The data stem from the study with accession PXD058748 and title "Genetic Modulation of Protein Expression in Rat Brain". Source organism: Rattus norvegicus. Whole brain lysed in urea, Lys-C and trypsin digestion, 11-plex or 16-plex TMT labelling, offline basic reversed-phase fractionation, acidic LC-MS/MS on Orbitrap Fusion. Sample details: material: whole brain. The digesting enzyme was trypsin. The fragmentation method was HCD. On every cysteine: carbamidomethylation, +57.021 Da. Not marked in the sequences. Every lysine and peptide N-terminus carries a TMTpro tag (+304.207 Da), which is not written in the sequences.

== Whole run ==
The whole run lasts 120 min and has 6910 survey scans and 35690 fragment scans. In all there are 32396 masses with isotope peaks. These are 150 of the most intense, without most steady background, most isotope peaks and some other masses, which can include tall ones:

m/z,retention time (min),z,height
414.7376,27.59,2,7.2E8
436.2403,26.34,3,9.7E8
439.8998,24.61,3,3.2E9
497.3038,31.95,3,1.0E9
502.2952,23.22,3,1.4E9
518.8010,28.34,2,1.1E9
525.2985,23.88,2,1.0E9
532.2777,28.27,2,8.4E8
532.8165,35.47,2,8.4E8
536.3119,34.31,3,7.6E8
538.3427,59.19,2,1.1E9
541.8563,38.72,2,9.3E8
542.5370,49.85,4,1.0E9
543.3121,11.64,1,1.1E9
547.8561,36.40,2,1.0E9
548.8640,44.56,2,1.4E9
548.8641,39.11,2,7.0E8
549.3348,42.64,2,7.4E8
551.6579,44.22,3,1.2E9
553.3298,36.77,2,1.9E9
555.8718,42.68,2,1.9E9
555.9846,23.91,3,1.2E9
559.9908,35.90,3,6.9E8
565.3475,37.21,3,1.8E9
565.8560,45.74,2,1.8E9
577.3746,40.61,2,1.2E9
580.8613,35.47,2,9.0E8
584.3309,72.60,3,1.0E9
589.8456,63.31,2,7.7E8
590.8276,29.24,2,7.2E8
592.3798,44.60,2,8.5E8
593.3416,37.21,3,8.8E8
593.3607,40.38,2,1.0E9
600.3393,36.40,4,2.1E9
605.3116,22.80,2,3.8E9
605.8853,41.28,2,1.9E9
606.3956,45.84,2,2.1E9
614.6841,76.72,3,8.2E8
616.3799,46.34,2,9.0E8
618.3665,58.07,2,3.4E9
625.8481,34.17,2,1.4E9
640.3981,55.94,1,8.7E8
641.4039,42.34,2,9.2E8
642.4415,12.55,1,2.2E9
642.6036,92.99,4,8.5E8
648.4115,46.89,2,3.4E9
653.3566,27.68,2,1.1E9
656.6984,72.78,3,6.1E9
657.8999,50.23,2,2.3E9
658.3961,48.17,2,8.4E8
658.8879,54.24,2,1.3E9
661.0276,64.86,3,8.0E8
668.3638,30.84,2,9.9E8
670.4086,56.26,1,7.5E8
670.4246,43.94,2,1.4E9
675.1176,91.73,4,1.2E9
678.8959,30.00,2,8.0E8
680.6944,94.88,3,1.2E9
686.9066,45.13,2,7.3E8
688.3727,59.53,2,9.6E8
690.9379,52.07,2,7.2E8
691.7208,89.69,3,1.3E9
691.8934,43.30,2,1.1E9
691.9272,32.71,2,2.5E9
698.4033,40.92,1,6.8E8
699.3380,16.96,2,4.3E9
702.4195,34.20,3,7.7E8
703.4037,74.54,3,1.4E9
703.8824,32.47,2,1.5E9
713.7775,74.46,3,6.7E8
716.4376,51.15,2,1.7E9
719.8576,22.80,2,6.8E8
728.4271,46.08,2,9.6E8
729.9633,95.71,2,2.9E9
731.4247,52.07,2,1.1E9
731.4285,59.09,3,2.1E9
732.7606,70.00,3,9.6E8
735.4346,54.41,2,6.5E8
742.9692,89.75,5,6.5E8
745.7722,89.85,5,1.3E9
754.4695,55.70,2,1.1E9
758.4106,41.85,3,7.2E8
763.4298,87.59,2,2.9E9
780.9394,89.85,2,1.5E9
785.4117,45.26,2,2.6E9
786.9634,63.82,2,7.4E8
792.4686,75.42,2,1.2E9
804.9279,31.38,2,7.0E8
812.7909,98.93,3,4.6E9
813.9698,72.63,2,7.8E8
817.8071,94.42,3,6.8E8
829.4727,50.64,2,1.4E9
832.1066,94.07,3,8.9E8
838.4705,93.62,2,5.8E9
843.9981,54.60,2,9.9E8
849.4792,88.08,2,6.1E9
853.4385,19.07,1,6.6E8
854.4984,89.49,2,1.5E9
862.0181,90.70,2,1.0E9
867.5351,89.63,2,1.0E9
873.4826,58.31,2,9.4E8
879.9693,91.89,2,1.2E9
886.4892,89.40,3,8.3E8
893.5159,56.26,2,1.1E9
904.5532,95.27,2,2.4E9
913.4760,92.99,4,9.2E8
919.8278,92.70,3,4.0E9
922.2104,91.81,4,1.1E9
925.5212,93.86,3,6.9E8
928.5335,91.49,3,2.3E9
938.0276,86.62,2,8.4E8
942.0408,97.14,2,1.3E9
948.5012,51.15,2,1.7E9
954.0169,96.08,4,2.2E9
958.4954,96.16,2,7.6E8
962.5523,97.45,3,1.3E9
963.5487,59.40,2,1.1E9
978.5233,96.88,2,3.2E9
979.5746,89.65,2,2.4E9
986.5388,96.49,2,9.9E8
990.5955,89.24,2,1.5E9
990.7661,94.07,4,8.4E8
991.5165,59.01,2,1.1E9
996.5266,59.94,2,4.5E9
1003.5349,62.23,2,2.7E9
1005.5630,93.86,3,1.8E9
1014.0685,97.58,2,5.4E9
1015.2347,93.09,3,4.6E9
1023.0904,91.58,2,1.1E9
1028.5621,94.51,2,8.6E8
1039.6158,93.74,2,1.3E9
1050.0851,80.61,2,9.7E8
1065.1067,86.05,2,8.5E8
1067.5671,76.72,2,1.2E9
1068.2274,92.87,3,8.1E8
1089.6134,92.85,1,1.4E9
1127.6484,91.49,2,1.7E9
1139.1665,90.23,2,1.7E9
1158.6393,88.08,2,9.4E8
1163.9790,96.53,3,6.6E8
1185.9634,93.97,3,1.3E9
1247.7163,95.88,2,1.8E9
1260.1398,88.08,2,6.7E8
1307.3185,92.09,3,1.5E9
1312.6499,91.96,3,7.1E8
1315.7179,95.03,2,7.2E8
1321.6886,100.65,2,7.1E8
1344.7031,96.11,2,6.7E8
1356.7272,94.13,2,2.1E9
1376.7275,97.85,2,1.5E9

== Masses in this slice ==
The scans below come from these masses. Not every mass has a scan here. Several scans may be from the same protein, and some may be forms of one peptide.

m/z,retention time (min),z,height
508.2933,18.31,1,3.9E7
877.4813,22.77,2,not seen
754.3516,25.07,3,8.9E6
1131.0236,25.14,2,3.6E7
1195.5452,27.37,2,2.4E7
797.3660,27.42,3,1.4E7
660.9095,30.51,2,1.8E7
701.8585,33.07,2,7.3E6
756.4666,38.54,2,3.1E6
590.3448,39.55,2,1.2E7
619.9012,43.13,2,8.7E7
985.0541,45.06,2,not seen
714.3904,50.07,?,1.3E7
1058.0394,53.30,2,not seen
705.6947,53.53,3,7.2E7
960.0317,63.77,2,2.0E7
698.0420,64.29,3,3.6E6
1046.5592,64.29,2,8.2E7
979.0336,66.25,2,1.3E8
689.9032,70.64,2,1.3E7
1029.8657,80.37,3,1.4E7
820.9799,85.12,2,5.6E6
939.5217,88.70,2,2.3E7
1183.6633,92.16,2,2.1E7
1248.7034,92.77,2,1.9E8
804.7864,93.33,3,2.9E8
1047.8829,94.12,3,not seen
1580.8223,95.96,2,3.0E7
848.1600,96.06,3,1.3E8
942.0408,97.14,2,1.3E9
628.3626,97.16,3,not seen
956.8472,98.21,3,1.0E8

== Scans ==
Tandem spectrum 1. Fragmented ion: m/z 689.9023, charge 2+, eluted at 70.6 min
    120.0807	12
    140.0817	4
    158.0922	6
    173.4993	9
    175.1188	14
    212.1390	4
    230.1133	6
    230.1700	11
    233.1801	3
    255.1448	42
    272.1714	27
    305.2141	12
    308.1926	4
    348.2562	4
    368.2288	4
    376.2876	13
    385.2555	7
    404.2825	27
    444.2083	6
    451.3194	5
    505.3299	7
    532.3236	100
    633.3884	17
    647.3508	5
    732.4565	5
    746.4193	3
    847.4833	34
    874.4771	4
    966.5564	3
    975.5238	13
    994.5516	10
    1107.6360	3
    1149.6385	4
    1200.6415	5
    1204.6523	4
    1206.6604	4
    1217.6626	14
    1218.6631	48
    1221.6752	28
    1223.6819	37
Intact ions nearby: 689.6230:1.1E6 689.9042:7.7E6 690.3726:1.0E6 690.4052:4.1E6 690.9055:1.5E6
Matched peaks: immonium F at 120.0807 | y1-NH3 at 158.0922 | y1 at 175.1188 | int. TQ at 230.1133 | y2-NH3 at 255.1448 | y2 at 272.1714 | cleaved tag at 305.2141 | y3-NH3 at 368.2288 | a1 at 376.2876 | y3 at 385.2555 | b1 at 404.2825 | int. TQVD at 444.2083 | b2 at 505.3299 | y4 at 532.3236 | b3 at 633.3884 | y5 at 647.3508 | b4 at 732.4565 | y6 at 746.4193 | b5 at 847.4833 | y7 at 874.4771 | a6 at 966.5564 | y8 at 975.5238 | b6 at 994.5516 | b7 at 1107.6360
Best hit: VTQVDFLPR (99%)
Protein: Cytoplasmic dynein 1 intermediate chain 1 (Dync1i1, Q63100)

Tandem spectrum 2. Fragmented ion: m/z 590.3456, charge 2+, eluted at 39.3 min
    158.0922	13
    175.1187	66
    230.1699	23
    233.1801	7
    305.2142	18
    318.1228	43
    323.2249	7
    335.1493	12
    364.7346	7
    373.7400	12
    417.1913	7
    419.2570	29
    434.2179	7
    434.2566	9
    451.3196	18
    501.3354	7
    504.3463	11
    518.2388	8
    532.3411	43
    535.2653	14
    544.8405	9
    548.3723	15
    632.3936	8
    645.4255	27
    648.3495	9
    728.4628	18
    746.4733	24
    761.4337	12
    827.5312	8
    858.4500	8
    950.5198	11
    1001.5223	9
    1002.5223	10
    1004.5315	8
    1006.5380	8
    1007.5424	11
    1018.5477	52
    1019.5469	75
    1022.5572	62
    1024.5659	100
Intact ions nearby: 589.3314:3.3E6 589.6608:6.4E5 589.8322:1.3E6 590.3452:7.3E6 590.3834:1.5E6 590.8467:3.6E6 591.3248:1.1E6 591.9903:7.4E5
Matched peaks: y1-NH3 at 158.0922 | y1 at 175.1187 | cleaved tag at 305.2142 | y2-NH3 at 318.1228 | y2 at 335.1493 | y3-NH3 at 417.1913 | b1 at 419.2570 | y3 at 434.2179 | a2 at 504.3463 | y4-NH3 at 518.2388 | b2 at 532.3411 | y4 at 535.2653 | b3 at 645.4255 | y5 at 648.3495 | b4-H2O at 728.4628 | b4 at 746.4733 | y6 at 761.4337 | b5-H2O at 827.5312
Best hit: NLITVCR (99%)
Protein: RUN domain-containing protein 3B (Rundc3b, Q3B7K9)

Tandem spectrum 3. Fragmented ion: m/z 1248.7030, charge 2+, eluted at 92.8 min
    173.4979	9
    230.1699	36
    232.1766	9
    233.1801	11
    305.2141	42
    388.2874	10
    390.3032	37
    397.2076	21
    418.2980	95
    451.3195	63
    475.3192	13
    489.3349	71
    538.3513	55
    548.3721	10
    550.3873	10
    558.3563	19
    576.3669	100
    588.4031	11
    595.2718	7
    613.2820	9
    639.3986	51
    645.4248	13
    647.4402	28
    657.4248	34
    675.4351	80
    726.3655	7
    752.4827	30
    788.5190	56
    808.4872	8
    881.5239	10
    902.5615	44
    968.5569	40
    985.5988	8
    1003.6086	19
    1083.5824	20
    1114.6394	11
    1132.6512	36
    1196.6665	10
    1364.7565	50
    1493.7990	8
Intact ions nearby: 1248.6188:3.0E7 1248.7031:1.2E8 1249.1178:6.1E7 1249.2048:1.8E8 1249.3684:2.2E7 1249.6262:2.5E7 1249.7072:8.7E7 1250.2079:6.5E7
Matched peaks: cleaved tag at 305.2141 | a1 at 390.3032 | int. PALD at 397.2076 | b1 at 418.2980 | y1 at 451.3195 | b2 at 489.3349 | y2 at 538.3513 | a3 at 548.3721 | b3-H2O at 558.3563 | b3 at 576.3669 | int. PALDSE at 613.2820 | y3 at 639.3986 | a4 at 647.4402 | b4-H2O at 657.4248 | b4 at 675.4351 | y4 at 752.4827 | b5 at 788.5190 | y5 at 881.5239 | b6 at 902.5615 | y6 at 968.5569 | b7-H2O at 985.5988 | b7 at 1003.6086 | y7 at 1083.5824 | b8-H2O at 1114.6394 | b8 at 1132.6512 | y8 at 1196.6665 | y10 at 1364.7565 | y11 at 1493.7990
Best hit: LASVLNTEPALDSELTSK (99%)
Protein: Dipeptidyl peptidase 3 (Dpp3, O55096)

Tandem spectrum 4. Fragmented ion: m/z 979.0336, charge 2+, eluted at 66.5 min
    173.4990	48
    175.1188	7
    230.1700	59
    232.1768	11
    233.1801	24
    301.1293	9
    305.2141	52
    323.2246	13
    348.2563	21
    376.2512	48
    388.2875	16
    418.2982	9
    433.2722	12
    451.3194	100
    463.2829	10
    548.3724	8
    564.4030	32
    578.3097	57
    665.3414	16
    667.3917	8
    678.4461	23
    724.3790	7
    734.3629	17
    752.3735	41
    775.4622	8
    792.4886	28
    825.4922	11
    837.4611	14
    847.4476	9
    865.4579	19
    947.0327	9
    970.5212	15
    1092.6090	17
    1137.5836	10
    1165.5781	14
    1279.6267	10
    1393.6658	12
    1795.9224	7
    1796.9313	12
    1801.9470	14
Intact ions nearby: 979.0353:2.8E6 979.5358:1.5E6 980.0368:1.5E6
Matched peaks: int. NW at 301.1293 | cleaved tag at 305.2141 | a1 at 348.2563 | b1 at 376.2512 | y1 at 451.3194 | b2 at 463.2829 | y2 at 564.4030 | b3 at 578.3097 | b4 at 665.3414 | y3 at 678.4461 | a5 at 724.3790 | b5-H2O at 734.3629 | b5 at 752.3735 | y4-NH3 at 775.4622 | y4 at 792.4886 | a6 at 837.4611 | b6-H2O at 847.4476 | b6 at 865.4579 | p-NH3 2+ at 970.5212 | y6 at 1092.6090 | a8 at 1137.5836 | b8 at 1165.5781 | b9 at 1279.6267 | b10 at 1393.6658
Best hit: ASDSSINWNNLK (99%)
Protein: Serotransferrin (Tf, P12346)

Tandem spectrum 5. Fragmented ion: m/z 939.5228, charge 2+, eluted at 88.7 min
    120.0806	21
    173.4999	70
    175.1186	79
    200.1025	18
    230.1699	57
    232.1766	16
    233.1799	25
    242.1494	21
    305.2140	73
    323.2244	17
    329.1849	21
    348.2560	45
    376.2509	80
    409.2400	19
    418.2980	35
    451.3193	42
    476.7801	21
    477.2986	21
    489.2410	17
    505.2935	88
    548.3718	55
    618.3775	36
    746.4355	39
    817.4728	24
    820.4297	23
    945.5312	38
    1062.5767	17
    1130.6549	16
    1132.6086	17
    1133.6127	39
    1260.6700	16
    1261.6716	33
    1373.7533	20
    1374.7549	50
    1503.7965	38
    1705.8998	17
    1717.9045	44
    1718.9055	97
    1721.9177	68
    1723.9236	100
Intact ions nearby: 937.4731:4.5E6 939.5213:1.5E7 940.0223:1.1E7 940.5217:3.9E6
Matched peaks: immonium F at 120.0806 | y1 at 175.1186 | cleaved tag at 305.2140 | a1 at 348.2560 | b1 at 376.2509 | a2 at 477.2986 | y4 at 489.2410 | b2 at 505.2935 | b3 at 618.3775 | b4 at 746.4355 | b5 at 817.4728 | y7 at 820.4297 | b6 at 945.5312 | y10 at 1132.6086 | y11 at 1260.6700 | y12 at 1373.7533
Best hit: AELQAQIAFLQGER (99%)
Protein: Striatin (Strn, P70483)

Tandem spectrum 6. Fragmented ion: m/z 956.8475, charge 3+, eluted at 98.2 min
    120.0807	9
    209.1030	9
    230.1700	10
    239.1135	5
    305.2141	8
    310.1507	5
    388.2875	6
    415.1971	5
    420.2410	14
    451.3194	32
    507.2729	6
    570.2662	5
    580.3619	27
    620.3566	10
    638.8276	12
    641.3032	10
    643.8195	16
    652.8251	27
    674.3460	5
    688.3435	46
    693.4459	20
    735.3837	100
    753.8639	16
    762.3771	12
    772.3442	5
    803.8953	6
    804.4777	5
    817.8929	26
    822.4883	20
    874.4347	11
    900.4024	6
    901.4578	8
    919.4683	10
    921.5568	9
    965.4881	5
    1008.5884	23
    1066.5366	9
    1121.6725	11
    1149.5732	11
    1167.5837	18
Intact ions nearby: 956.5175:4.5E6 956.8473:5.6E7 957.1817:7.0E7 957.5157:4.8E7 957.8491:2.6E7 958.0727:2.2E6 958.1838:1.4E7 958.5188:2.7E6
Matched peaks: immonium F at 120.0807 | int. HA at 209.1030 | int. TH at 239.1135 | cleaved tag at 305.2141 | int. THA at 310.1507 | b1 at 420.2410 | y1 at 451.3194 | b2 at 507.2729 | int. PSFTH at 570.2662 | y2 at 580.3619 | b3 at 620.3566 | int. PSFTHA at 641.3032 | b9-H2O 2+ at 643.8195 | b9 2+ at 652.8251 | b10 2+ at 688.3435 | y3 at 693.4459 | b4 at 735.3837 | b11 2+ at 753.8639 | y4-H2O at 804.4777 | b12 2+ at 817.8929 | y4 at 822.4883 | b13 2+ at 874.4347 | b6-H2O at 901.4578 | b6 at 919.4683 | y5 at 921.5568 | b15-H2O 2+ at 965.4881 | y6 at 1008.5884 | b7 at 1066.5366 | y7 at 1121.6725 | b8-H2O at 1149.5732 | b8 at 1167.5837
Best hit: DSLDPSFTHAMQLLSVEIEK (99%)
Protein: KH domain-containing, RNA-binding, signal transduction-associated protein 1 (Khdrbs1, Q91V33)

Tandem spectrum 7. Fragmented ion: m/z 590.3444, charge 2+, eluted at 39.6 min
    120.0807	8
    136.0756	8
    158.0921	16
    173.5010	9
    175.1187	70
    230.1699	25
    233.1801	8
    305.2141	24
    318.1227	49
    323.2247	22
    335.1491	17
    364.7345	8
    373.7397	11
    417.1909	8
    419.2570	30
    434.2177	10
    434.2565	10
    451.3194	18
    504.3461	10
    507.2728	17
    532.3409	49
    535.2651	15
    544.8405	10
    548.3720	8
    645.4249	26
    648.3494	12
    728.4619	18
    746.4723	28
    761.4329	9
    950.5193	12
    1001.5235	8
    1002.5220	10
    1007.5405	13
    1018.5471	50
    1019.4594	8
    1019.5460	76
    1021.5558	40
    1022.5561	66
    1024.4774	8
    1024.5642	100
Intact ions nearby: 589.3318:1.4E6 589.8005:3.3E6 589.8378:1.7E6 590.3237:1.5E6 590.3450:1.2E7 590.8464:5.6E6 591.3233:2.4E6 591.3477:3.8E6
Same precursor as scan 2 and at about the same time. The peaks in common include scan 2's b3, b4, y1, y2, y3, y4, y5 and y6.
Matched peaks: y1-NH3 at 158.0921 | y1 at 175.1187 | cleaved tag at 305.2141 | y2-NH3 at 318.1227 | y2 at 335.1491 | y3-NH3 at 417.1909 | b1 at 419.2570 | y3 at 434.2177 | a2 at 504.3461 | b2 at 532.3409 | y4 at 535.2651 | b3 at 645.4249 | y5 at 648.3494 | b4-H2O at 728.4619 | b4 at 746.4723 | y6 at 761.4329
Best hit: NLITVCR (99%)
Protein: RUN domain-containing protein 3B (Rundc3b, Q3B7K9)

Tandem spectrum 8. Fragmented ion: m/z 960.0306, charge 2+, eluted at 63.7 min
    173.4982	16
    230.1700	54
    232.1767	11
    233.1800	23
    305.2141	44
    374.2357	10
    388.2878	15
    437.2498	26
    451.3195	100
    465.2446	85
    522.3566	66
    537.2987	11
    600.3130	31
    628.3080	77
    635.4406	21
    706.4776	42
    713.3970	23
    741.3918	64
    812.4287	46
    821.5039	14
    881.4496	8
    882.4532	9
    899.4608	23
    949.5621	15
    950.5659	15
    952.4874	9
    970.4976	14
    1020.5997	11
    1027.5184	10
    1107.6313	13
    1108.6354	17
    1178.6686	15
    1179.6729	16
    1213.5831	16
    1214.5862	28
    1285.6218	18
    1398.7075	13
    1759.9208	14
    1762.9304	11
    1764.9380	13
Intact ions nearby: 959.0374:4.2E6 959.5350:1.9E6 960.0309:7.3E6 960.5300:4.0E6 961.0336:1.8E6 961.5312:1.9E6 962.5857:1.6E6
Matched peaks: cleaved tag at 305.2141 | a1 at 437.2498 | y1 at 451.3195 | b1 at 465.2446 | y2 at 522.3566 | a2 at 600.3130 | b2 at 628.3080 | y3 at 635.4406 | y4 at 706.4776 | a3 at 713.3970 | b3 at 741.3918 | b4 at 812.4287 | y5 at 821.5039 | b5-H2O at 881.4496 | b5-H2O 13C at 882.4532 | b5 at 899.4608 | y7 at 949.5621 | y7 13C at 950.5659 | b6-H2O at 952.4874 | b6 at 970.4976 | y8 at 1020.5997 | b7 at 1027.5184 | y9 at 1107.6313 | y9 13C at 1108.6354 | y10 at 1178.6686 | y10 13C at 1179.6729 | b9 at 1213.5831
Best hit: CYIASAGADALAK (99%)
Protein: Striatin (Strn, P70483)

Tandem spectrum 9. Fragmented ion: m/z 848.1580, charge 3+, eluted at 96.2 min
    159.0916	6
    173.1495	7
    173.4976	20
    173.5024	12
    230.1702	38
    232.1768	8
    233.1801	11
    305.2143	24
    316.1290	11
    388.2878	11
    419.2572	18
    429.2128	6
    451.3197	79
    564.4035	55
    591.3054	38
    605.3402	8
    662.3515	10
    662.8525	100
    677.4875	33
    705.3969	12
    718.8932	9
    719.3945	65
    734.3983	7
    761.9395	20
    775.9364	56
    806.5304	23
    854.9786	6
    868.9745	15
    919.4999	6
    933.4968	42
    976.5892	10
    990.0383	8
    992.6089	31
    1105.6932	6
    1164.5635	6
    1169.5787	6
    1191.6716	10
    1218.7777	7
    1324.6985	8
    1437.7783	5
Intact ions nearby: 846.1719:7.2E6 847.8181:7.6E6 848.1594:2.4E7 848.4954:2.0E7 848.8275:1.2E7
Matched peaks: immonium W at 159.0916 | cleaved tag at 305.2143 | int. WE at 316.1290 | b1 at 419.2572 | int. IWE at 429.2128 | y1 at 451.3197 | y2 at 564.4035 | b3 at 591.3054 | b6 2+ at 605.3402 | b7 2+ at 662.8525 | y3 at 677.4875 | b8 2+ at 719.3945 | int. DGKE at 734.3983 | b9 2+ at 775.9364 | y4 at 806.5304 | b10 2+ at 868.9745 | b11 2+ at 933.4968 | y11 2+ at 976.5892 | b12 2+ at 990.0383 | y5 at 992.6089 | y6 at 1105.6932 | y7 at 1218.7777 | b7 at 1324.6985 | b8 at 1437.7783
Best hit: NGDGKEDLIWEILK (99%)
Protein: Serotransferrin (Tf, P12346)

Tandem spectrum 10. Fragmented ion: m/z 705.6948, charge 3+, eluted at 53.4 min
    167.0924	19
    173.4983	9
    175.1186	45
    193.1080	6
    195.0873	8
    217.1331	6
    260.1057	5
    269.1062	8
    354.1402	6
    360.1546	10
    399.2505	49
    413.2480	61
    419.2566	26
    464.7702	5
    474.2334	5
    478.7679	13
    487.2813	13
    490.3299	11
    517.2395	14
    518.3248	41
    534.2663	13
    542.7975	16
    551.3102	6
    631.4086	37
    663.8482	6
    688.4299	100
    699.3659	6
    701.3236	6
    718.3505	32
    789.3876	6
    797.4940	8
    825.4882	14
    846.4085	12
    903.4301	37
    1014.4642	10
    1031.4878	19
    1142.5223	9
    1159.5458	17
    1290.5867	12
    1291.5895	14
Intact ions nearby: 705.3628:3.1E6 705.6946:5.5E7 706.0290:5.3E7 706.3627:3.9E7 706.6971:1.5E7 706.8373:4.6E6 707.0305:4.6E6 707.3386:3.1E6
Matched peaks: int. GH-CO at 167.0924 | y1 at 175.1186 | int. GH at 195.0873 | int. MQ at 260.1057 | int. HM at 269.1062 | int. PFD at 360.1546 | b5 2+ at 413.2480 | b1 at 419.2566 | b6 2+ at 478.7679 | a2 at 490.3299 | y4-NH3 at 517.2395 | b2 at 518.3248 | y4 at 534.2663 | b7 2+ at 542.7975 | b3 at 631.4086 | b10 2+ at 663.8482 | b4 at 688.4299 | b11 2+ at 699.3659 | y6-NH3 at 701.3236 | y6 at 718.3505 | y7 at 789.3876 | a5 at 797.4940 | b5 at 825.4882 | y8 at 846.4085 | y9 at 903.4301 | y10-NH3 at 1014.4642 | y10 at 1031.4878 | y11-NH3 at 1142.5223 | y11 at 1159.5458 | y12 at 1290.5867 | y12 13C at 1291.5895
Best hit: NVLGHMQQGGAPSPFDR (99%)
Protein: ATP-dependent 6-phosphofructokinase, platelet type (Pfkp, P47860)

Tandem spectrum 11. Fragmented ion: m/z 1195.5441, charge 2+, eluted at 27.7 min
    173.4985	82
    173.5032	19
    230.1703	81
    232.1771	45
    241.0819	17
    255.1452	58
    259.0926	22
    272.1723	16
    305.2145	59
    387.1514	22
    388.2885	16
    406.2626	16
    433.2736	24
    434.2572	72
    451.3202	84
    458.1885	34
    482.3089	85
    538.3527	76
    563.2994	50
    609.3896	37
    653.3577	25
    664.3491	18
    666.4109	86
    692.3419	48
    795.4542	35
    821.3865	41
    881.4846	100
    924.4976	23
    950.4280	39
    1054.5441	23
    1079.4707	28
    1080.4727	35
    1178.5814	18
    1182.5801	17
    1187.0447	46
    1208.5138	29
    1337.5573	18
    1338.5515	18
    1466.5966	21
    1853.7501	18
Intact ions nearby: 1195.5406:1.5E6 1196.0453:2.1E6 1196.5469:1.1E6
Matched peaks: int. EE-H2O at 241.0819 | int. EE at 259.0926 | cleaved tag at 305.2145 | int. EEGA at 387.1514 | a1 at 406.2626 | b1 at 434.2572 | y1 at 451.3202 | y2 at 538.3527 | b2 at 563.2994 | y3 at 609.3896 | a3 at 664.3491 | y4 at 666.4109 | b3 at 692.3419 | y5 at 795.4542 | b4 at 821.3865 | y6 at 924.4976 | b5 at 950.4280 | b6 at 1079.4707 | b6 13C at 1080.4727 | y8 at 1182.5801 | p-NH3 2+ at 1187.0447 | b7 at 1208.5138 | b8 at 1337.5573 | b8 13C at 1338.5515 | b9 at 1466.5966
Best hit: EEEEEEEEEEEGASK (99%)
Protein: a variant or close relative of Alpha-internexin (Ina, P23565)

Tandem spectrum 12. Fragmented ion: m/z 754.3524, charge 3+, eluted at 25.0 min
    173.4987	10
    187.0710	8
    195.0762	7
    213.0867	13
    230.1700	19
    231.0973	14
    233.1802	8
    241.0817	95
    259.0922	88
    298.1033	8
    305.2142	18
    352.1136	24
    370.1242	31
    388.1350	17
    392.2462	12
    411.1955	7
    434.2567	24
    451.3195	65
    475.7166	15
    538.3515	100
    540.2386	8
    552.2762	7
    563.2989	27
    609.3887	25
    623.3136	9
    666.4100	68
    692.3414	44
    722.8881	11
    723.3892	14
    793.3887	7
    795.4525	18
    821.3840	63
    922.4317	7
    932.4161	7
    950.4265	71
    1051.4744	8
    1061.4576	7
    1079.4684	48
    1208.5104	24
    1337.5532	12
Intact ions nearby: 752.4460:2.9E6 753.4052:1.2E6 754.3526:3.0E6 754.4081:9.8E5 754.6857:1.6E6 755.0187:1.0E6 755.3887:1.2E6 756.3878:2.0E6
Against scan 11, the neutral mass is about 129.04 Da lighter. Recurring here: that scan's b6, b7, b8, y1, y2, y3, y4 and y5.
Matched peaks: int. EG at 187.0710 | int. EE-CO at 231.0973 | int. EE-H2O at 241.0817 | int. EE at 259.0922 | cleaved tag at 305.2142 | int. EEE-H2O at 370.1242 | int. EEE at 388.1350 | b1 at 434.2567 | y1 at 451.3195 | y2 at 538.3515 | b2 at 563.2989 | y3 at 609.3887 | y4 at 666.4100 | b3 at 692.3414 | a4 at 793.3887 | y5 at 795.4525 | b4 at 821.3840 | a5 at 922.4317 | b5-H2O at 932.4161 | b5 at 950.4265 | a6 at 1051.4744 | b6-H2O at 1061.4576 | b6 at 1079.4684 | b7 at 1208.5104 | b8 at 1337.5532
Best hit: EEEEEEEEEEGASK (99%)
Protein: Alpha-internexin (Ina, P23565)

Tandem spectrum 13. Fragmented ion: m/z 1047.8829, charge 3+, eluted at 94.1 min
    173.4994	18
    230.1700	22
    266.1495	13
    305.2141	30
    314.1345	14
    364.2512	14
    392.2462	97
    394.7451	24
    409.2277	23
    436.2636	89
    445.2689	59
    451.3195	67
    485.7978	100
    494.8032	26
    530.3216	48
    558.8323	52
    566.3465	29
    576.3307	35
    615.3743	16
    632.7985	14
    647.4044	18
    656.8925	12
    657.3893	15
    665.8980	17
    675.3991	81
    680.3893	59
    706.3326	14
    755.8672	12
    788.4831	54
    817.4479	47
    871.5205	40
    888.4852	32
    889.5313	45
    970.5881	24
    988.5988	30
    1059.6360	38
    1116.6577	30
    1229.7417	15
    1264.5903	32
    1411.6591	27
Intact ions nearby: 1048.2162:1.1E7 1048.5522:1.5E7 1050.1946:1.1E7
Matched peaks: cleaved tag at 305.2141 | a1 at 364.2512 | b1 at 392.2462 | y4 2+ at 409.2277 | y1 at 451.3195 | y2 at 566.3465 | b3 at 576.3307 | y8 2+ at 632.7985 | a4 at 647.4044 | b4-H2O at 657.3893 | b4 at 675.3991 | y3 at 680.3893 | y9 2+ at 706.3326 | y10 2+ at 755.8672 | b5 at 788.4831 | y4 at 817.4479 | b6-H2O at 871.5205 | y5 at 888.4852 | b6 at 889.5313 | b7-H2O at 970.5881 | b7 at 988.5988 | b8 at 1059.6360 | b9 at 1116.6577 | b10 at 1229.7417 | y8 at 1264.5903 | y9 at 1411.6591
Best hit: SPSVLTVAGLTETAVFSCEAHNDK (99%)
Protein: Tyrosine-protein kinase Mer (Mertk, P57097)

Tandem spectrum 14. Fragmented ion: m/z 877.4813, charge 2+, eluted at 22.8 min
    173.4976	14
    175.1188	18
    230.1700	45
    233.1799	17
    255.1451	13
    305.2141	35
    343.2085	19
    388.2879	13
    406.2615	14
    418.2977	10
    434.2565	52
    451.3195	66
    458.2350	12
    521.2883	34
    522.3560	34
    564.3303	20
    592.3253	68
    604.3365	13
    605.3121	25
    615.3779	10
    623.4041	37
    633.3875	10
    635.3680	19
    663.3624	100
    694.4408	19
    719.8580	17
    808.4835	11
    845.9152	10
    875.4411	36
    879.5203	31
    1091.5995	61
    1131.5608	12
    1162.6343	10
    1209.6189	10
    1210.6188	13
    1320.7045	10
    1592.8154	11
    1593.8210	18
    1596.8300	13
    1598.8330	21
Matched peaks: cleaved tag at 305.2141 | a1 at 406.2615 | b1 at 434.2565 | y1 at 451.3195 | b2 at 521.2883 | y2 at 522.3560 | a3 at 564.3303 | b3 at 592.3253 | y3 at 623.4041 | a4 at 635.3680 | b4 at 663.3624 | y4 at 694.4408 | y5 at 808.4835 | b6 at 875.4411 | y6 at 879.5203 | y8 at 1091.5995 | b9 at 1131.5608 | y9 at 1162.6343 | y11 at 1320.7045
Best hit: ESAAPDANATAK (99%)
Protein: GPRIN family member 3 (Gprin3, A0ABK0LZG4)

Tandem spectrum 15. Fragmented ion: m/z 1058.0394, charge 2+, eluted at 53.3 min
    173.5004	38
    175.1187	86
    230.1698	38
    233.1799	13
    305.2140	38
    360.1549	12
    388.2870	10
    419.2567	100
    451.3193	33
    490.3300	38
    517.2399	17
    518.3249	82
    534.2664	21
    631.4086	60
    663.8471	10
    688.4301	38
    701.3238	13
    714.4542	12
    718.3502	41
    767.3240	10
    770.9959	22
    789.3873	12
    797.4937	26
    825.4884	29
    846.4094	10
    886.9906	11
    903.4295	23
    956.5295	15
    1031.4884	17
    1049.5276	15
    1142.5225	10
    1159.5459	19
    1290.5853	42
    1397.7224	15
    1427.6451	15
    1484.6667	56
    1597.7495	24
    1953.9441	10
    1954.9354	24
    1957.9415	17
Same neutral mass as scan 10, in a different charge state and at about the same time. Shared peaks include that scan's y4, y6, y7, y8, y9, y10, y11 and y12.
Matched peaks: y1 at 175.1187 | cleaved tag at 305.2140 | int. PFD at 360.1549 | b1 at 419.2567 | a2 at 490.3300 | y4-NH3 at 517.2399 | b2 at 518.3249 | y4 at 534.2664 | b3 at 631.4086 | b10 2+ at 663.8471 | b4 at 688.4301 | y6-NH3 at 701.3238 | y6 at 718.3502 | y7 at 789.3873 | a5 at 797.4937 | b5 at 825.4884 | y8 at 846.4094 | y9 at 903.4295 | b6 at 956.5295 | y10 at 1031.4884 | p-NH3 2+ at 1049.5276 | y11-NH3 at 1142.5225 | y11 at 1159.5459 | y12 at 1290.5853 | b11 at 1397.7224 | y13 at 1427.6451 | y14 at 1484.6667 | y15 at 1597.7495
Best hit: NVLGHMQQGGAPSPFDR (99%)
Protein: ATP-dependent 6-phosphofructokinase, platelet type (Pfkp, P47860)

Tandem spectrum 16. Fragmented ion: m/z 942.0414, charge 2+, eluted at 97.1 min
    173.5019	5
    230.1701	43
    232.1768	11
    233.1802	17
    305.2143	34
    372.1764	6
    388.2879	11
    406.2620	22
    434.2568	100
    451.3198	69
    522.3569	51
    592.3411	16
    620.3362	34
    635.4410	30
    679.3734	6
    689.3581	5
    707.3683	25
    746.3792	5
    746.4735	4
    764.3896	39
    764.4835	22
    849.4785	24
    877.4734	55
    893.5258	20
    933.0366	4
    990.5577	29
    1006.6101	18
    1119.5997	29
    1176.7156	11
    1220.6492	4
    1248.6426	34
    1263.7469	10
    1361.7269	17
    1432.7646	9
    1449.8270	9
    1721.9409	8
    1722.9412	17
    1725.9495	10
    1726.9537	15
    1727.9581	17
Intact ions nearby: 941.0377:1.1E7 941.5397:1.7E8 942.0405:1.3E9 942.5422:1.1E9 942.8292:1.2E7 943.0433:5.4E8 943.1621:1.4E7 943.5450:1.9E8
Matched peaks: cleaved tag at 305.2143 | int. LEE at 372.1764 | a1 at 406.2620 | b1 at 434.2568 | y1 at 451.3198 | y2 at 522.3569 | a2 at 592.3411 | b2 at 620.3362 | y3 at 635.4410 | a3 at 679.3734 | b3-H2O at 689.3581 | b3 at 707.3683 | b4-H2O at 746.3792 | y4-H2O at 746.4735 | b4 at 764.3896 | y4 at 764.4835 | a5 at 849.4785 | b5 at 877.4734 | y5 at 893.5258 | p-H2O 2+ at 933.0366 | b6 at 990.5577 | y6 at 1006.6101 | b7 at 1119.5997 | y8 at 1176.7156 | a8 at 1220.6492 | b8 at 1248.6426 | y9 at 1263.7469 | b9 at 1361.7269 | b10 at 1432.7646 | y10 at 1449.8270
Best hit: EWSGLLEELAK (99%)
Protein: ATP-dependent 6-phosphofructokinase, platelet type (Pfkp, P47860)

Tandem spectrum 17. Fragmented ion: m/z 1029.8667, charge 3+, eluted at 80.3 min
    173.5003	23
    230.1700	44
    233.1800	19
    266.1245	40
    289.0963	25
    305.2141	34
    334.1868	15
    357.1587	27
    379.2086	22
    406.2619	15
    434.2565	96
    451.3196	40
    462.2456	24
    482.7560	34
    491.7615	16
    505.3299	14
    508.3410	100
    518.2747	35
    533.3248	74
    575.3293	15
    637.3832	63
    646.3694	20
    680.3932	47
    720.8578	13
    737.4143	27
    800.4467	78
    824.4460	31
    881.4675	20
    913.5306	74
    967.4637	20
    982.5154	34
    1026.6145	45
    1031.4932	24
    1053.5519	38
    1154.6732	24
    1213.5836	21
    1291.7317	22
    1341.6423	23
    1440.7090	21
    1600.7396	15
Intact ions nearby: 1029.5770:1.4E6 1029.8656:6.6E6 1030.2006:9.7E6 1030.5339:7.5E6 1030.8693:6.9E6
Matched peaks: int. HQ at 266.1245 | int. CQ at 289.0963 | cleaved tag at 305.2141 | int. PVH at 334.1868 | int. VCP at 357.1587 | int. HQI at 379.2086 | a1 at 406.2619 | b1 at 434.2565 | y1 at 451.3196 | int. PVHQ at 462.2456 | a2 at 505.3299 | y2 at 508.3410 | b2 at 533.3248 | int. PVHQI at 575.3293 | y3 at 637.3832 | y8 2+ at 646.3694 | b3 at 680.3932 | b4 at 737.4143 | y4 at 800.4467 | b5 at 824.4460 | b6 at 881.4675 | y5 at 913.5306 | b15 2+ at 967.4637 | b7 at 982.5154 | y6 at 1026.6145 | b16 2+ at 1031.4932 | b8 at 1053.5519 | y7 at 1154.6732 | b9 at 1213.5836 | y8 at 1291.7317 | b10 at 1341.6423 | b11 at 1440.7090 | b12 at 1600.7396
Best hit: EVFGSGTACQVCPVHQILYEGK (99%)
Protein: Branched-chain-amino-acid aminotransferase, mitochondrial (Bcat2, O35854)

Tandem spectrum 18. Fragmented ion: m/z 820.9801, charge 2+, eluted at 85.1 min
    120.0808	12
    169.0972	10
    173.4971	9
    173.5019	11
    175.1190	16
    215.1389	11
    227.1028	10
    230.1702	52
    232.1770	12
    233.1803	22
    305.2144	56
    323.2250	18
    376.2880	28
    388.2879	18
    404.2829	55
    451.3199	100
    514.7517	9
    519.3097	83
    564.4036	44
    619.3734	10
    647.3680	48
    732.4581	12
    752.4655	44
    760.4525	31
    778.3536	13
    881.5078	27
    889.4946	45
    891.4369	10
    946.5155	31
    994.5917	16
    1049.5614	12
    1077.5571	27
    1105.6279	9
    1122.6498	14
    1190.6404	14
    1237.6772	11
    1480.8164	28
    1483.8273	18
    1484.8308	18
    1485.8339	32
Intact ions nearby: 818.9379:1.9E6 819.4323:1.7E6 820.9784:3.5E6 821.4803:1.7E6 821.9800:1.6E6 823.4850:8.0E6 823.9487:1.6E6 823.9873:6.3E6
Matched peaks: cleaved tag at 305.2144 | a1 at 376.2880 | b1 at 404.2829 | y1 at 451.3199 | b2 at 519.3097 | y2 at 564.4036 | a3 at 619.3734 | b3 at 647.3680 | a4 at 732.4581 | y4 at 752.4655 | b4 at 760.4525 | y5 at 881.5078 | b5 at 889.4946 | b6 at 946.5155 | y6 at 994.5917 | a7 at 1049.5614 | b7 at 1077.5571 | y7-NH3 at 1105.6279 | y7 at 1122.6498 | b8 at 1190.6404 | y8 at 1237.6772
Best hit: VDQLEGMLK (99%)
Protein: Signal-induced proliferation-associated 1-like protein 1 (Sipa1l1, O35412)

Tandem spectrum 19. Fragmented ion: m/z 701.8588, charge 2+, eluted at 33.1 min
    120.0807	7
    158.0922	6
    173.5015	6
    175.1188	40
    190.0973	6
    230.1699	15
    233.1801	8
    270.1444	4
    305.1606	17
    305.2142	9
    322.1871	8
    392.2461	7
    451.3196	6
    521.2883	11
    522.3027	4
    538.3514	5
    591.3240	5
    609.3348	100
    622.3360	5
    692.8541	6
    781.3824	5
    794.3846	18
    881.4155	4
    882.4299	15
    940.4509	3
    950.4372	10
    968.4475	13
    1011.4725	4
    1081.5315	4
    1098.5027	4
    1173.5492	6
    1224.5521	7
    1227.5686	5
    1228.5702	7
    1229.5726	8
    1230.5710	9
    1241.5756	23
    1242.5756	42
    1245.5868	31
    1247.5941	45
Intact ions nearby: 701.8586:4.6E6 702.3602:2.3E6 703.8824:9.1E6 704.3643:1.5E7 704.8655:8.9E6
Matched peaks: immonium F at 120.0807 | y1-NH3 at 158.0922 | y1 at 175.1188 | y2-NH3 at 305.1606 | cleaved tag at 305.2142 | y2 at 322.1871 | b1 at 392.2461 | b2 at 521.2883 | y4 at 522.3027 | y5-H2O at 591.3240 | y5 at 609.3348 | b3 at 622.3360 | p-H2O 2+ at 692.8541 | y7 at 781.3824 | b5 at 794.3846 | b6 at 881.4155 | y8 at 882.4299 | a7 at 940.4509 | b7-H2O at 950.4372 | b7 at 968.4475 | y9 at 1011.4725 | b8 at 1081.5315
Best hit: SETGDSSIFR (99%)
Protein: Signal-induced proliferation-associated 1-like protein 1 (Sipa1l1, O35412)

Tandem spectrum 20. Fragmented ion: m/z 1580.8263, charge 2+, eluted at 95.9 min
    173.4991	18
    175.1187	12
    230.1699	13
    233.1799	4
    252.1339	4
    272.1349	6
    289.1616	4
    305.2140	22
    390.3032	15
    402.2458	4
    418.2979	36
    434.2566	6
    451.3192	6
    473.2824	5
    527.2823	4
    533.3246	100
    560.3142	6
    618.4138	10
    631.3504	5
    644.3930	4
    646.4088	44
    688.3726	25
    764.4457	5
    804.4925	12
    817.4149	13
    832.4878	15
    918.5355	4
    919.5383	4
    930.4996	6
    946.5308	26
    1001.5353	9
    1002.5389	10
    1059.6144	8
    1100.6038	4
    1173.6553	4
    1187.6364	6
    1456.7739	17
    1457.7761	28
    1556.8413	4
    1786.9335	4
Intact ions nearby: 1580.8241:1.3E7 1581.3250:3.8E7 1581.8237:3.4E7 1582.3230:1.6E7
Matched peaks: y1 at 175.1187 | y2-NH3 at 272.1349 | y2 at 289.1616 | cleaved tag at 305.2140 | a1 at 390.3032 | y3 at 402.2458 | b1 at 418.2979 | y4 at 473.2824 | int. PTASVA at 527.2823 | b2 at 533.3246 | y5 at 560.3142 | a3 at 618.4138 | y6 at 631.3504 | b3 at 646.4088 | y7 at 688.3726 | a4 at 804.4925 | y8 at 817.4149 | b4 at 832.4878 | a5 at 918.5355 | y9 at 930.4996 | b5 at 946.5308 | y10 at 1001.5353 | y10 13C at 1002.5389 | b6 at 1059.6144 | y11 at 1100.6038 | b7 at 1173.6553 | y12 at 1187.6364 | y15 at 1456.7739 | y15 13C at 1457.7761
Best hit: LDLWNLNSDTEVPTASVAIEGASALNR (99%)
Protein: a variant or close relative of Cytoplasmic dynein 1 intermediate chain 1 (Dync1i1, Q63100)

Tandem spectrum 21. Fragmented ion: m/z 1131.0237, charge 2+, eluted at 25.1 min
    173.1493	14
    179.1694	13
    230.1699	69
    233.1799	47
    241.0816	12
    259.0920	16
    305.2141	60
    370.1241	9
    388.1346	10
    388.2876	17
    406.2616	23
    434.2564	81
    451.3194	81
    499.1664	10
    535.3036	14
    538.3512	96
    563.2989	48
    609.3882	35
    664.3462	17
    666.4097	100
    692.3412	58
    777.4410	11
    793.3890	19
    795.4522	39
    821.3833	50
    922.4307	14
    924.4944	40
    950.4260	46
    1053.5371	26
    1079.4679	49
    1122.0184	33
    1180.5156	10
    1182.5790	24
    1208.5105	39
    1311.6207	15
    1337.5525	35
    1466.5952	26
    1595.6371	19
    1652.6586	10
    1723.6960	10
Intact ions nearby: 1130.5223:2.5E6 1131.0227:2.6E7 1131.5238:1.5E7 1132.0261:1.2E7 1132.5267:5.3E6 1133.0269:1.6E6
The same neutral mass as scan 12, at another charge and at about the same time. The peaks in common include scan 12's b6, b7, b8, y1, y2, y3, y4 and y5.
Matched peaks: int. EE-H2O at 241.0816 | int. EE at 259.0920 | cleaved tag at 305.2141 | int. EEE-H2O at 370.1241 | int. EEE at 388.1346 | a1 at 406.2616 | b1 at 434.2564 | y1 at 451.3194 | a2 at 535.3036 | y2 at 538.3512 | b2 at 563.2989 | y3 at 609.3882 | a3 at 664.3462 | y4 at 666.4097 | b3 at 692.3412 | y5-H2O at 777.4410 | a4 at 793.3890 | y5 at 795.4522 | b4 at 821.3833 | a5 at 922.4307 | y6 at 924.4944 | b5 at 950.4260 | y7 at 1053.5371 | b6 at 1079.4679 | p-H2O 2+ at 1122.0184 | a7 at 1180.5156 | y8 at 1182.5790 | b7 at 1208.5105 | y9 at 1311.6207 | b8 at 1337.5525 | b9 at 1466.5952 | b10 at 1595.6371 | b11 at 1652.6586 | b12 at 1723.6960
Best hit: EEEEEEEEEEGASK (99%)
Protein: Alpha-internexin (Ina, P23565)

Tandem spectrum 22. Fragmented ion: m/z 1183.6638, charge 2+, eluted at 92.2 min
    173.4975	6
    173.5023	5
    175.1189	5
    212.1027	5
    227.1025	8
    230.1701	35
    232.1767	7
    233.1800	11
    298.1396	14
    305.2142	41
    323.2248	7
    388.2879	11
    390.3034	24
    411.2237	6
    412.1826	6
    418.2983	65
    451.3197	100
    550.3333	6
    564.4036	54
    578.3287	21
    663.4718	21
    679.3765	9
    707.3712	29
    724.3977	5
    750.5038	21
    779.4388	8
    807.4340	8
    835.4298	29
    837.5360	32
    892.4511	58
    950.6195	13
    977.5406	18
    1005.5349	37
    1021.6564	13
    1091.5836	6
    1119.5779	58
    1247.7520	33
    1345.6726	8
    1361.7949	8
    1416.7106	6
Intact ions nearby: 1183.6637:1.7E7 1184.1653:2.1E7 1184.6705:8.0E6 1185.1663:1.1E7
Matched peaks: int. NP at 212.1027 | int. PE at 227.1025 | int. PEA at 298.1396 | cleaved tag at 305.2142 | a1 at 390.3034 | int. PEAL at 411.2237 | int. NPEA at 412.1826 | b1 at 418.2983 | y1 at 451.3197 | a2 at 550.3333 | y2 at 564.4036 | b2 at 578.3287 | y3 at 663.4718 | a3 at 679.3765 | b3 at 707.3712 | y4 at 750.5038 | a4 at 807.4340 | b4 at 835.4298 | y5 at 837.5360 | b5 at 892.4511 | y6 at 950.6195 | a6 at 977.5406 | b6 at 1005.5349 | y7 at 1021.6564 | a7 at 1091.5836 | b7 at 1119.5779 | y9 at 1247.7520 | b9 at 1345.6726 | y10 at 1361.7949 | b10 at 1416.7106
Best hit: LCEQGINPEALSSVIK (99%)
Protein: Mitotic spindle organizing protein 1 (Mzt1, A0A8I5ZZ71)

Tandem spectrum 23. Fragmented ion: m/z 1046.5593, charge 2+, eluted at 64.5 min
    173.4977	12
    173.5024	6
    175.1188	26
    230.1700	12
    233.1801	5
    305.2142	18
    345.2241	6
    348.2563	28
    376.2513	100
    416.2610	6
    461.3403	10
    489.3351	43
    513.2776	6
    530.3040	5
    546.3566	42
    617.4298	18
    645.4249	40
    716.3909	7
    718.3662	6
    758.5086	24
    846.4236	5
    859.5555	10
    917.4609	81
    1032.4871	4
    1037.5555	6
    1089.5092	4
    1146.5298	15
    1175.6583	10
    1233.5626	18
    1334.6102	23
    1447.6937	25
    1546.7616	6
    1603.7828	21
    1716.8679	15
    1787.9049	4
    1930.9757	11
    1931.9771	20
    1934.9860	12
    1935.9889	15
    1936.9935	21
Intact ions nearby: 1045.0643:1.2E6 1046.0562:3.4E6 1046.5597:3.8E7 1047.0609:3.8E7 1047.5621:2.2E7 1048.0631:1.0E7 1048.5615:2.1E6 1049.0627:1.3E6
Matched peaks: y1 at 175.1188 | cleaved tag at 305.2142 | y3 at 345.2241 | a1 at 348.2563 | b1 at 376.2513 | y4 at 416.2610 | a2 at 461.3403 | b2 at 489.3351 | y5-NH3 at 513.2776 | y5 at 530.3040 | b3 at 546.3566 | a4 at 617.4298 | b4 at 645.4249 | y7 at 718.3662 | b5 at 758.5086 | y8 at 846.4236 | b6 at 859.5555 | y9 at 917.4609 | y10 at 1032.4871 | p-H2O 2+ at 1037.5555 | y11 at 1089.5092 | y12 at 1146.5298 | b10 at 1175.6583 | y13 at 1233.5626 | y14 at 1334.6102 | y15 at 1447.6937 | y16 at 1546.7616 | y17 at 1603.7828 | y18 at 1716.8679
Best hit: AIGVLTSGGDAQGMNAAVR (99%)
Protein: ATP-dependent 6-phosphofructokinase, platelet type (Pfkp, P47860) (or a close relative)

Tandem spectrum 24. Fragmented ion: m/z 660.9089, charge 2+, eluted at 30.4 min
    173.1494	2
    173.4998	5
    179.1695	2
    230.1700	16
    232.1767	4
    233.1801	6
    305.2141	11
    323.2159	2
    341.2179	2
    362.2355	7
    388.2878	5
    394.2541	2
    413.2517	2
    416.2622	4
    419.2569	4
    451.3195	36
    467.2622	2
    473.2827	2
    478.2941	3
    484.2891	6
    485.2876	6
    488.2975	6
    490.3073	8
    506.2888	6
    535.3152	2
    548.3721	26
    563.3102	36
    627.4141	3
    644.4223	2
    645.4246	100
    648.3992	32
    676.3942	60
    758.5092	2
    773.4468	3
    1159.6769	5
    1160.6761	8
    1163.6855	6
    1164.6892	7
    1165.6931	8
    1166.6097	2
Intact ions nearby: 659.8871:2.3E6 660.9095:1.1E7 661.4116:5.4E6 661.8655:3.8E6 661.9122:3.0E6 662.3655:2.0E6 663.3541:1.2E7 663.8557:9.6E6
Matched peaks: cleaved tag at 305.2141 | b1 at 362.2355 | b2 at 419.2569 | y1 at 451.3195 | a3 at 478.2941 | b3 at 506.2888 | a4 at 535.3152 | y2 at 548.3721 | b4 at 563.3102 | y3-H2O at 627.4141 | y3 at 645.4246 | a5 at 648.3992 | b5 at 676.3942 | y4 at 758.5092 | b6 at 773.4468
Best hit: GGSGLPPK (99%)
Protein: RNA helicase (Ddx17, A6HSS3)

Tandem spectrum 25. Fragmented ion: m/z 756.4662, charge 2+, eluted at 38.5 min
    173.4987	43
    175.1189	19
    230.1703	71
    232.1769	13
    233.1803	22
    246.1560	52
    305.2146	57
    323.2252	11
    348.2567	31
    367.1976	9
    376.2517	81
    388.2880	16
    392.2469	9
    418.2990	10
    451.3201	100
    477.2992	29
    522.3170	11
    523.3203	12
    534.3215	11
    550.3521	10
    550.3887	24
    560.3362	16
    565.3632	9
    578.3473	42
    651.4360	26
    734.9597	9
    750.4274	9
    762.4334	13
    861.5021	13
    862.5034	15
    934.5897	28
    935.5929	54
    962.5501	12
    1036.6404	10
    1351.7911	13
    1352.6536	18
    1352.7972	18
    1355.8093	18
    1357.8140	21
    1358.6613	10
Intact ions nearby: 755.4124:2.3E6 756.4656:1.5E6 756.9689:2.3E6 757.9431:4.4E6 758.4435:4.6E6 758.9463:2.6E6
Matched peaks: cleaved tag at 305.2146 | a1 at 348.2567 | b1 at 376.2517 | y1 at 451.3201 | b2 at 477.2992 | a3 at 550.3521 | y2 at 550.3887 | b3-H2O at 560.3362 | b3 at 578.3473 | y3 at 651.4360 | b5 at 762.4334 | b6 at 861.5021 | y6 at 934.5897 | b7 at 962.5501
Best hit: ATTPSVTVK (99%)
Protein: HECT-type E3 ubiquitin transferase (Hecw1, A6K9C4)

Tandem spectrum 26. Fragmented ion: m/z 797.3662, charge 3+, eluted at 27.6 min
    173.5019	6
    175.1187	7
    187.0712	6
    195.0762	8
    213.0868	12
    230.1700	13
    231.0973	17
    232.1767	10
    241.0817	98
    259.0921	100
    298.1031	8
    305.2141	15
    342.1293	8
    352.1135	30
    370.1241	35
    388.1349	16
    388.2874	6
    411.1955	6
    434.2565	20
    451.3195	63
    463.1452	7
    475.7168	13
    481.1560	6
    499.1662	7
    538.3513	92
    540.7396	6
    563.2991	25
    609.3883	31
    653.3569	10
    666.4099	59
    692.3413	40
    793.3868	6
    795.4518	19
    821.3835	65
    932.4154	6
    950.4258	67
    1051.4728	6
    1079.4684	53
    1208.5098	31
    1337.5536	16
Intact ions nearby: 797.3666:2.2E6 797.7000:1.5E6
The same neutral mass as scan 11, in a different charge state and at about the same time. Shared peaks include scan 11's b6, b7, b8, y1, y2, y3, y4 and y5.
Matched peaks: int. EG at 187.0712 | int. EE-CO at 231.0973 | int. EE-H2O at 241.0817 | int. EE at 259.0921 | cleaved tag at 305.2141 | int. EEE-H2O at 370.1241 | int. EEE at 388.1349 | b1 at 434.2565 | y1 at 451.3195 | y2 at 538.3513 | b2 at 563.2991 | y3 at 609.3883 | y4 at 666.4099 | b3 at 692.3413 | a4 at 793.3868 | y5 at 795.4518 | b4 at 821.3835 | b5-H2O at 932.4154 | b5 at 950.4258 | a6 at 1051.4728 | b6 at 1079.4684 | b7 at 1208.5098 | b8 at 1337.5536
Best hit: EEEEEEEEEEEGASK (99%)
Protein: a variant or close relative of Alpha-internexin (Ina, P23565)

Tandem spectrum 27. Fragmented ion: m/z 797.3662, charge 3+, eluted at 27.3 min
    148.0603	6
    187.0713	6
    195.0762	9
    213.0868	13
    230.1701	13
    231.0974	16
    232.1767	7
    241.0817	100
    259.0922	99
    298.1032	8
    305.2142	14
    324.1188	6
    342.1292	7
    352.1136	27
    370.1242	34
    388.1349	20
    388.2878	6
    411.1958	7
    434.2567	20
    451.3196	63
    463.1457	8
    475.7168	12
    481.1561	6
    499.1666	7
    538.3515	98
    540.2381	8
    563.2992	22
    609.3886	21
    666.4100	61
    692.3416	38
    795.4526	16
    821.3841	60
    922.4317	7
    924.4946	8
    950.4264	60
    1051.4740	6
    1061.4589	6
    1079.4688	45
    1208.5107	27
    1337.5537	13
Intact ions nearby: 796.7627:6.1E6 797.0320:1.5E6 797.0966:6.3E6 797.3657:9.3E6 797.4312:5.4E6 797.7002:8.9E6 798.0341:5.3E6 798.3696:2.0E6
The same precursor as scan 26 and at about the same time. Shared peaks include scan 26's b6, b7, b8, y1, y2, y3, y4 and y5.
Matched peaks: int. EG at 187.0713 | int. EE-CO at 231.0974 | int. EE-H2O at 241.0817 | int. EE at 259.0922 | cleaved tag at 305.2142 | int. EEE-H2O at 370.1242 | int. EEE at 388.1349 | b1 at 434.2567 | y1 at 451.3196 | y2 at 538.3515 | b2 at 563.2992 | y3 at 609.3886 | y4 at 666.4100 | b3 at 692.3416 | y5 at 795.4526 | b4 at 821.3841 | a5 at 922.4317 | y6 at 924.4946 | b5 at 950.4264 | a6 at 1051.4740 | b6-H2O at 1061.4589 | b6 at 1079.4688 | b7 at 1208.5107 | b8 at 1337.5537
Best hit: EEEEEEEEEEEGASK (99%)
Protein: a variant or close relative of Alpha-internexin (Ina, P23565)

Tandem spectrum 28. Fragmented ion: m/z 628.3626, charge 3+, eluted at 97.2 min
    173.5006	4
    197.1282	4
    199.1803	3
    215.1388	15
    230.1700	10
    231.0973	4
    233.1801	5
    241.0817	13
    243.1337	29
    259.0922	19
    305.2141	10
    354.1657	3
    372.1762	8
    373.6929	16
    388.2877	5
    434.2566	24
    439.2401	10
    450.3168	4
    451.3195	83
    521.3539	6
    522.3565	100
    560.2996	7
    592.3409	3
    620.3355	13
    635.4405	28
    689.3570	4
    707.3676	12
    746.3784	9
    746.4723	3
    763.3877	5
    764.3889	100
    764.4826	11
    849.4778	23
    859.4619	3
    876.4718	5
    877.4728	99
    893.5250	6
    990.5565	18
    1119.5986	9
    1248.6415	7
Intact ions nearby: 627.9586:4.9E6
Same neutral mass as scan 16, at another charge and at about the same time. Shared peaks include that scan's b6, b7, b8, y1, y2, y3, y4 and y5.
Matched peaks: int. LE-CO at 215.1388 | int. EE-CO at 231.0973 | int. EE-H2O at 241.0817 | int. LE at 243.1337 | int. EE at 259.0922 | cleaved tag at 305.2141 | int. LEE-H2O at 354.1657 | int. LEE at 372.1762 | b1 at 434.2566 | y1 at 451.3195 | y2 at 522.3565 | a2 at 592.3409 | b2 at 620.3355 | y3 at 635.4405 | b3-H2O at 689.3570 | b3 at 707.3676 | b4-H2O at 746.3784 | y4-H2O at 746.4723 | b4 at 764.3889 | y4 at 764.4826 | a5 at 849.4778 | b5-H2O at 859.4619 | b5 at 877.4728 | y5 at 893.5250 | b6 at 990.5565 | b7 at 1119.5986 | b8 at 1248.6415
Best hit: EWSGLLEELAK (99%)
Protein: ATP-dependent 6-phosphofructokinase, platelet type (Pfkp, P47860)

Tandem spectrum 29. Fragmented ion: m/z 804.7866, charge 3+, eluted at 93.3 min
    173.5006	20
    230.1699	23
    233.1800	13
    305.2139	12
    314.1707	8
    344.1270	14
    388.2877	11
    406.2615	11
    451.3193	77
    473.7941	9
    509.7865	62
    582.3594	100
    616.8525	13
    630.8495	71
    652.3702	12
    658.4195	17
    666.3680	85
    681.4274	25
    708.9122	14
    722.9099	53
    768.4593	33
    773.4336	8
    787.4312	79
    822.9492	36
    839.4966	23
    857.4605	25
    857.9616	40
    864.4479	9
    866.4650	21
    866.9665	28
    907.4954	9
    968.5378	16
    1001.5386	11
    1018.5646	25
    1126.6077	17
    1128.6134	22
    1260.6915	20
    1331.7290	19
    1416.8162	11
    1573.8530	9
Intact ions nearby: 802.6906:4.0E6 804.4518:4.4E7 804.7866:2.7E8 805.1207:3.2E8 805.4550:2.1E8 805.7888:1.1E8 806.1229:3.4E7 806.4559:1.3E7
Matched peaks: cleaved tag at 305.2139 | int. IEA at 314.1707 | int. PMD at 344.1270 | b1 at 406.2615 | y1 at 451.3193 | b6 2+ at 509.7865 | y2 at 582.3594 | b8 2+ at 630.8495 | b3-NH3 at 658.4195 | b9 2+ at 666.3680 | y3 at 681.4274 | b10 2+ at 722.9099 | y4 at 768.4593 | b11 2+ at 787.4312 | b12 2+ at 822.9492 | y5 at 839.4966 | b13-H2O 2+ at 857.4605 | b13-H2O 2+ 13C at 857.9616 | b13 2+ at 866.4650 | b13 2+ 13C at 866.9665 | y6 at 968.5378 | b6-NH3 at 1001.5386 | b6 at 1018.5646 | b8 at 1260.6915 | b9 at 1331.7290 | b11 at 1573.8530
Best hit: TIRPMDIEAIEASVMK (99%)
Protein: Pyruvate dehydrogenase E1 component subunit beta, mitochondrial (Pdhb, P49432)

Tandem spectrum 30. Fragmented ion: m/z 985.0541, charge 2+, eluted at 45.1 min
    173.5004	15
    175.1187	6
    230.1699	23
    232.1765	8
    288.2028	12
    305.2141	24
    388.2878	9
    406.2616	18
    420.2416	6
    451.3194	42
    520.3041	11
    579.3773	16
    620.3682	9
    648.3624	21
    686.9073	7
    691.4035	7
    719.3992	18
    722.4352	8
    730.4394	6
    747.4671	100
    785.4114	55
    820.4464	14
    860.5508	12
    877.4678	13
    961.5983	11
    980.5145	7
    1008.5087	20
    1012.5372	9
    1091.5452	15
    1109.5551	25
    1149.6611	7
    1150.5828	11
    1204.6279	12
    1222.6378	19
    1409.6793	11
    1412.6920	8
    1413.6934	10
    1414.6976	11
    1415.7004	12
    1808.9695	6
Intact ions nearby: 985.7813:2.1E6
Matched peaks: cleaved tag at 305.2141 | b1 at 406.2616 | y1 at 451.3194 | b2 at 520.3041 | y2 at 579.3773 | a3 at 620.3682 | b3 at 648.3624 | a4 at 691.4035 | b4 at 719.3992 | y4-NH3 at 730.4394 | y4 at 747.4671 | b5 at 820.4464 | y5 at 860.5508 | b6 at 877.4678 | y6 at 961.5983 | a7 at 980.5145 | b7 at 1008.5087 | b8-H2O at 1091.5452 | b8 at 1109.5551 | y8 at 1149.6611 | b9-H2O at 1204.6279 | b9 at 1222.6378
Best hit: TNQATGMTLPAQK (99%)
Protein: RNA helicase (Rig1, A0A8I6GKW7)

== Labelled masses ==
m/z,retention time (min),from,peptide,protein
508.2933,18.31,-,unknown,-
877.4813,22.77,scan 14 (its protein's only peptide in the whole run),ESAAPDANATAK,Gprin3 (rests on one peptide)
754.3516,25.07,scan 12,EEEEEEEEEEGASK,Ina
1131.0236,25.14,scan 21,EEEEEEEEEEGASK,Ina
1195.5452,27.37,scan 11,EEEEEEEEEEEGASK,a variant or close relative of Ina
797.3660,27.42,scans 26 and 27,EEEEEEEEEEEGASK,a variant or close relative of Ina
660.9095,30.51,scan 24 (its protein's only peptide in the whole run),GGSGLPPK,Ddx17 (rests on one peptide)
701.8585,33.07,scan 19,SETGDSSIFR,Sipa1l1
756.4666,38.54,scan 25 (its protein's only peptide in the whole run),ATTPSVTVK,Hecw1 (rests on one peptide)
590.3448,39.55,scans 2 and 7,NLITVCR,Rundc3b
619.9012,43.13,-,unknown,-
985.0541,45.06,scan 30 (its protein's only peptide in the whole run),TNQATGMTLPAQK,Rig1 (rests on one peptide)
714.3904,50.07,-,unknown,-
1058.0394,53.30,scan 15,NVLGHMQQGGAPSPFDR,Pfkp
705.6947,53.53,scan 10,NVLGHMQQGGAPSPFDR,Pfkp
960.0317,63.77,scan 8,CYIASAGADALAK,Strn
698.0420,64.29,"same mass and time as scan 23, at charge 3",AIGVLTSGGDAQGMNAAVR,Pfkp (or a close relative)
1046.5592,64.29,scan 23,AIGVLTSGGDAQGMNAAVR,Pfkp (or a close relative)
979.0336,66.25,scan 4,ASDSSINWNNLK,Tf
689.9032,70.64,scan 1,VTQVDFLPR,Dync1i1
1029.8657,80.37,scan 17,EVFGSGTACQVCPVHQILYEGK,Bcat2
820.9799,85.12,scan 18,VDQLEGMLK,Sipa1l1
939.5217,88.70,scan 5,AELQAQIAFLQGER,Strn
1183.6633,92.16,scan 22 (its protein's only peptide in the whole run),LCEQGINPEALSSVIK,Mzt1 (rests on one peptide)
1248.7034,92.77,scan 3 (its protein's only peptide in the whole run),LASVLNTEPALDSELTSK,Dpp3 (rests on one peptide)
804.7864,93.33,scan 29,TIRPMDIEAIEASVMK,Pdhb
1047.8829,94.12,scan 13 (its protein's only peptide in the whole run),SPSVLTVAGLTETAVFSCEAHNDK,Mertk (rests on one peptide)
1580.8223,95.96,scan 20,LDLWNLNSDTEVPTASVAIEGASALNR,a variant or close relative of Dync1i1
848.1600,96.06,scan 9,NGDGKEDLIWEILK,Tf
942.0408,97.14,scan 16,EWSGLLEELAK,Pfkp
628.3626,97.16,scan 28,EWSGLLEELAK,Pfkp
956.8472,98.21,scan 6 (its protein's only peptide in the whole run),DSLDPSFTHAMQLLSVEIEK,Khdrbs1 (rests on one peptide)

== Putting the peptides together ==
- Scans 1 and 20: 2 peptides of Cytoplasmic dynein 1 intermediate chain 1 (Dync1i1, Q63100) or of its close relatives.
- Scans 4 and 9: 2 peptides of Serotransferrin (Tf, P12346). These scans cover residues 274-287 and 455-466 of its 698 residues.
- Scans 5 and 8: 2 peptides of Striatin (Strn, P70483). These scans cover residues 75-88 and 765-777 of its 780 residues.
- Scans 10, 15, 16, 23 and 28: 3 peptides of ATP-dependent 6-phosphofructokinase, platelet type (Pfkp, P47860). These scans cover residues 26-44, 140-150 and 667-683 of its 788 residues. 1 of the peptides could also come from a close relative.
- Scans 11, 12, 21, 26 and 27: 2 peptides of Alpha-internexin (Ina, P23565) or of its close relatives.
- Scans 18 and 19: 2 peptides of Signal-induced proliferation-associated 1-like protein 1 (Sipa1l1, O35412). These scans cover residues 288-297 and 1759-1767 of its 1822 residues.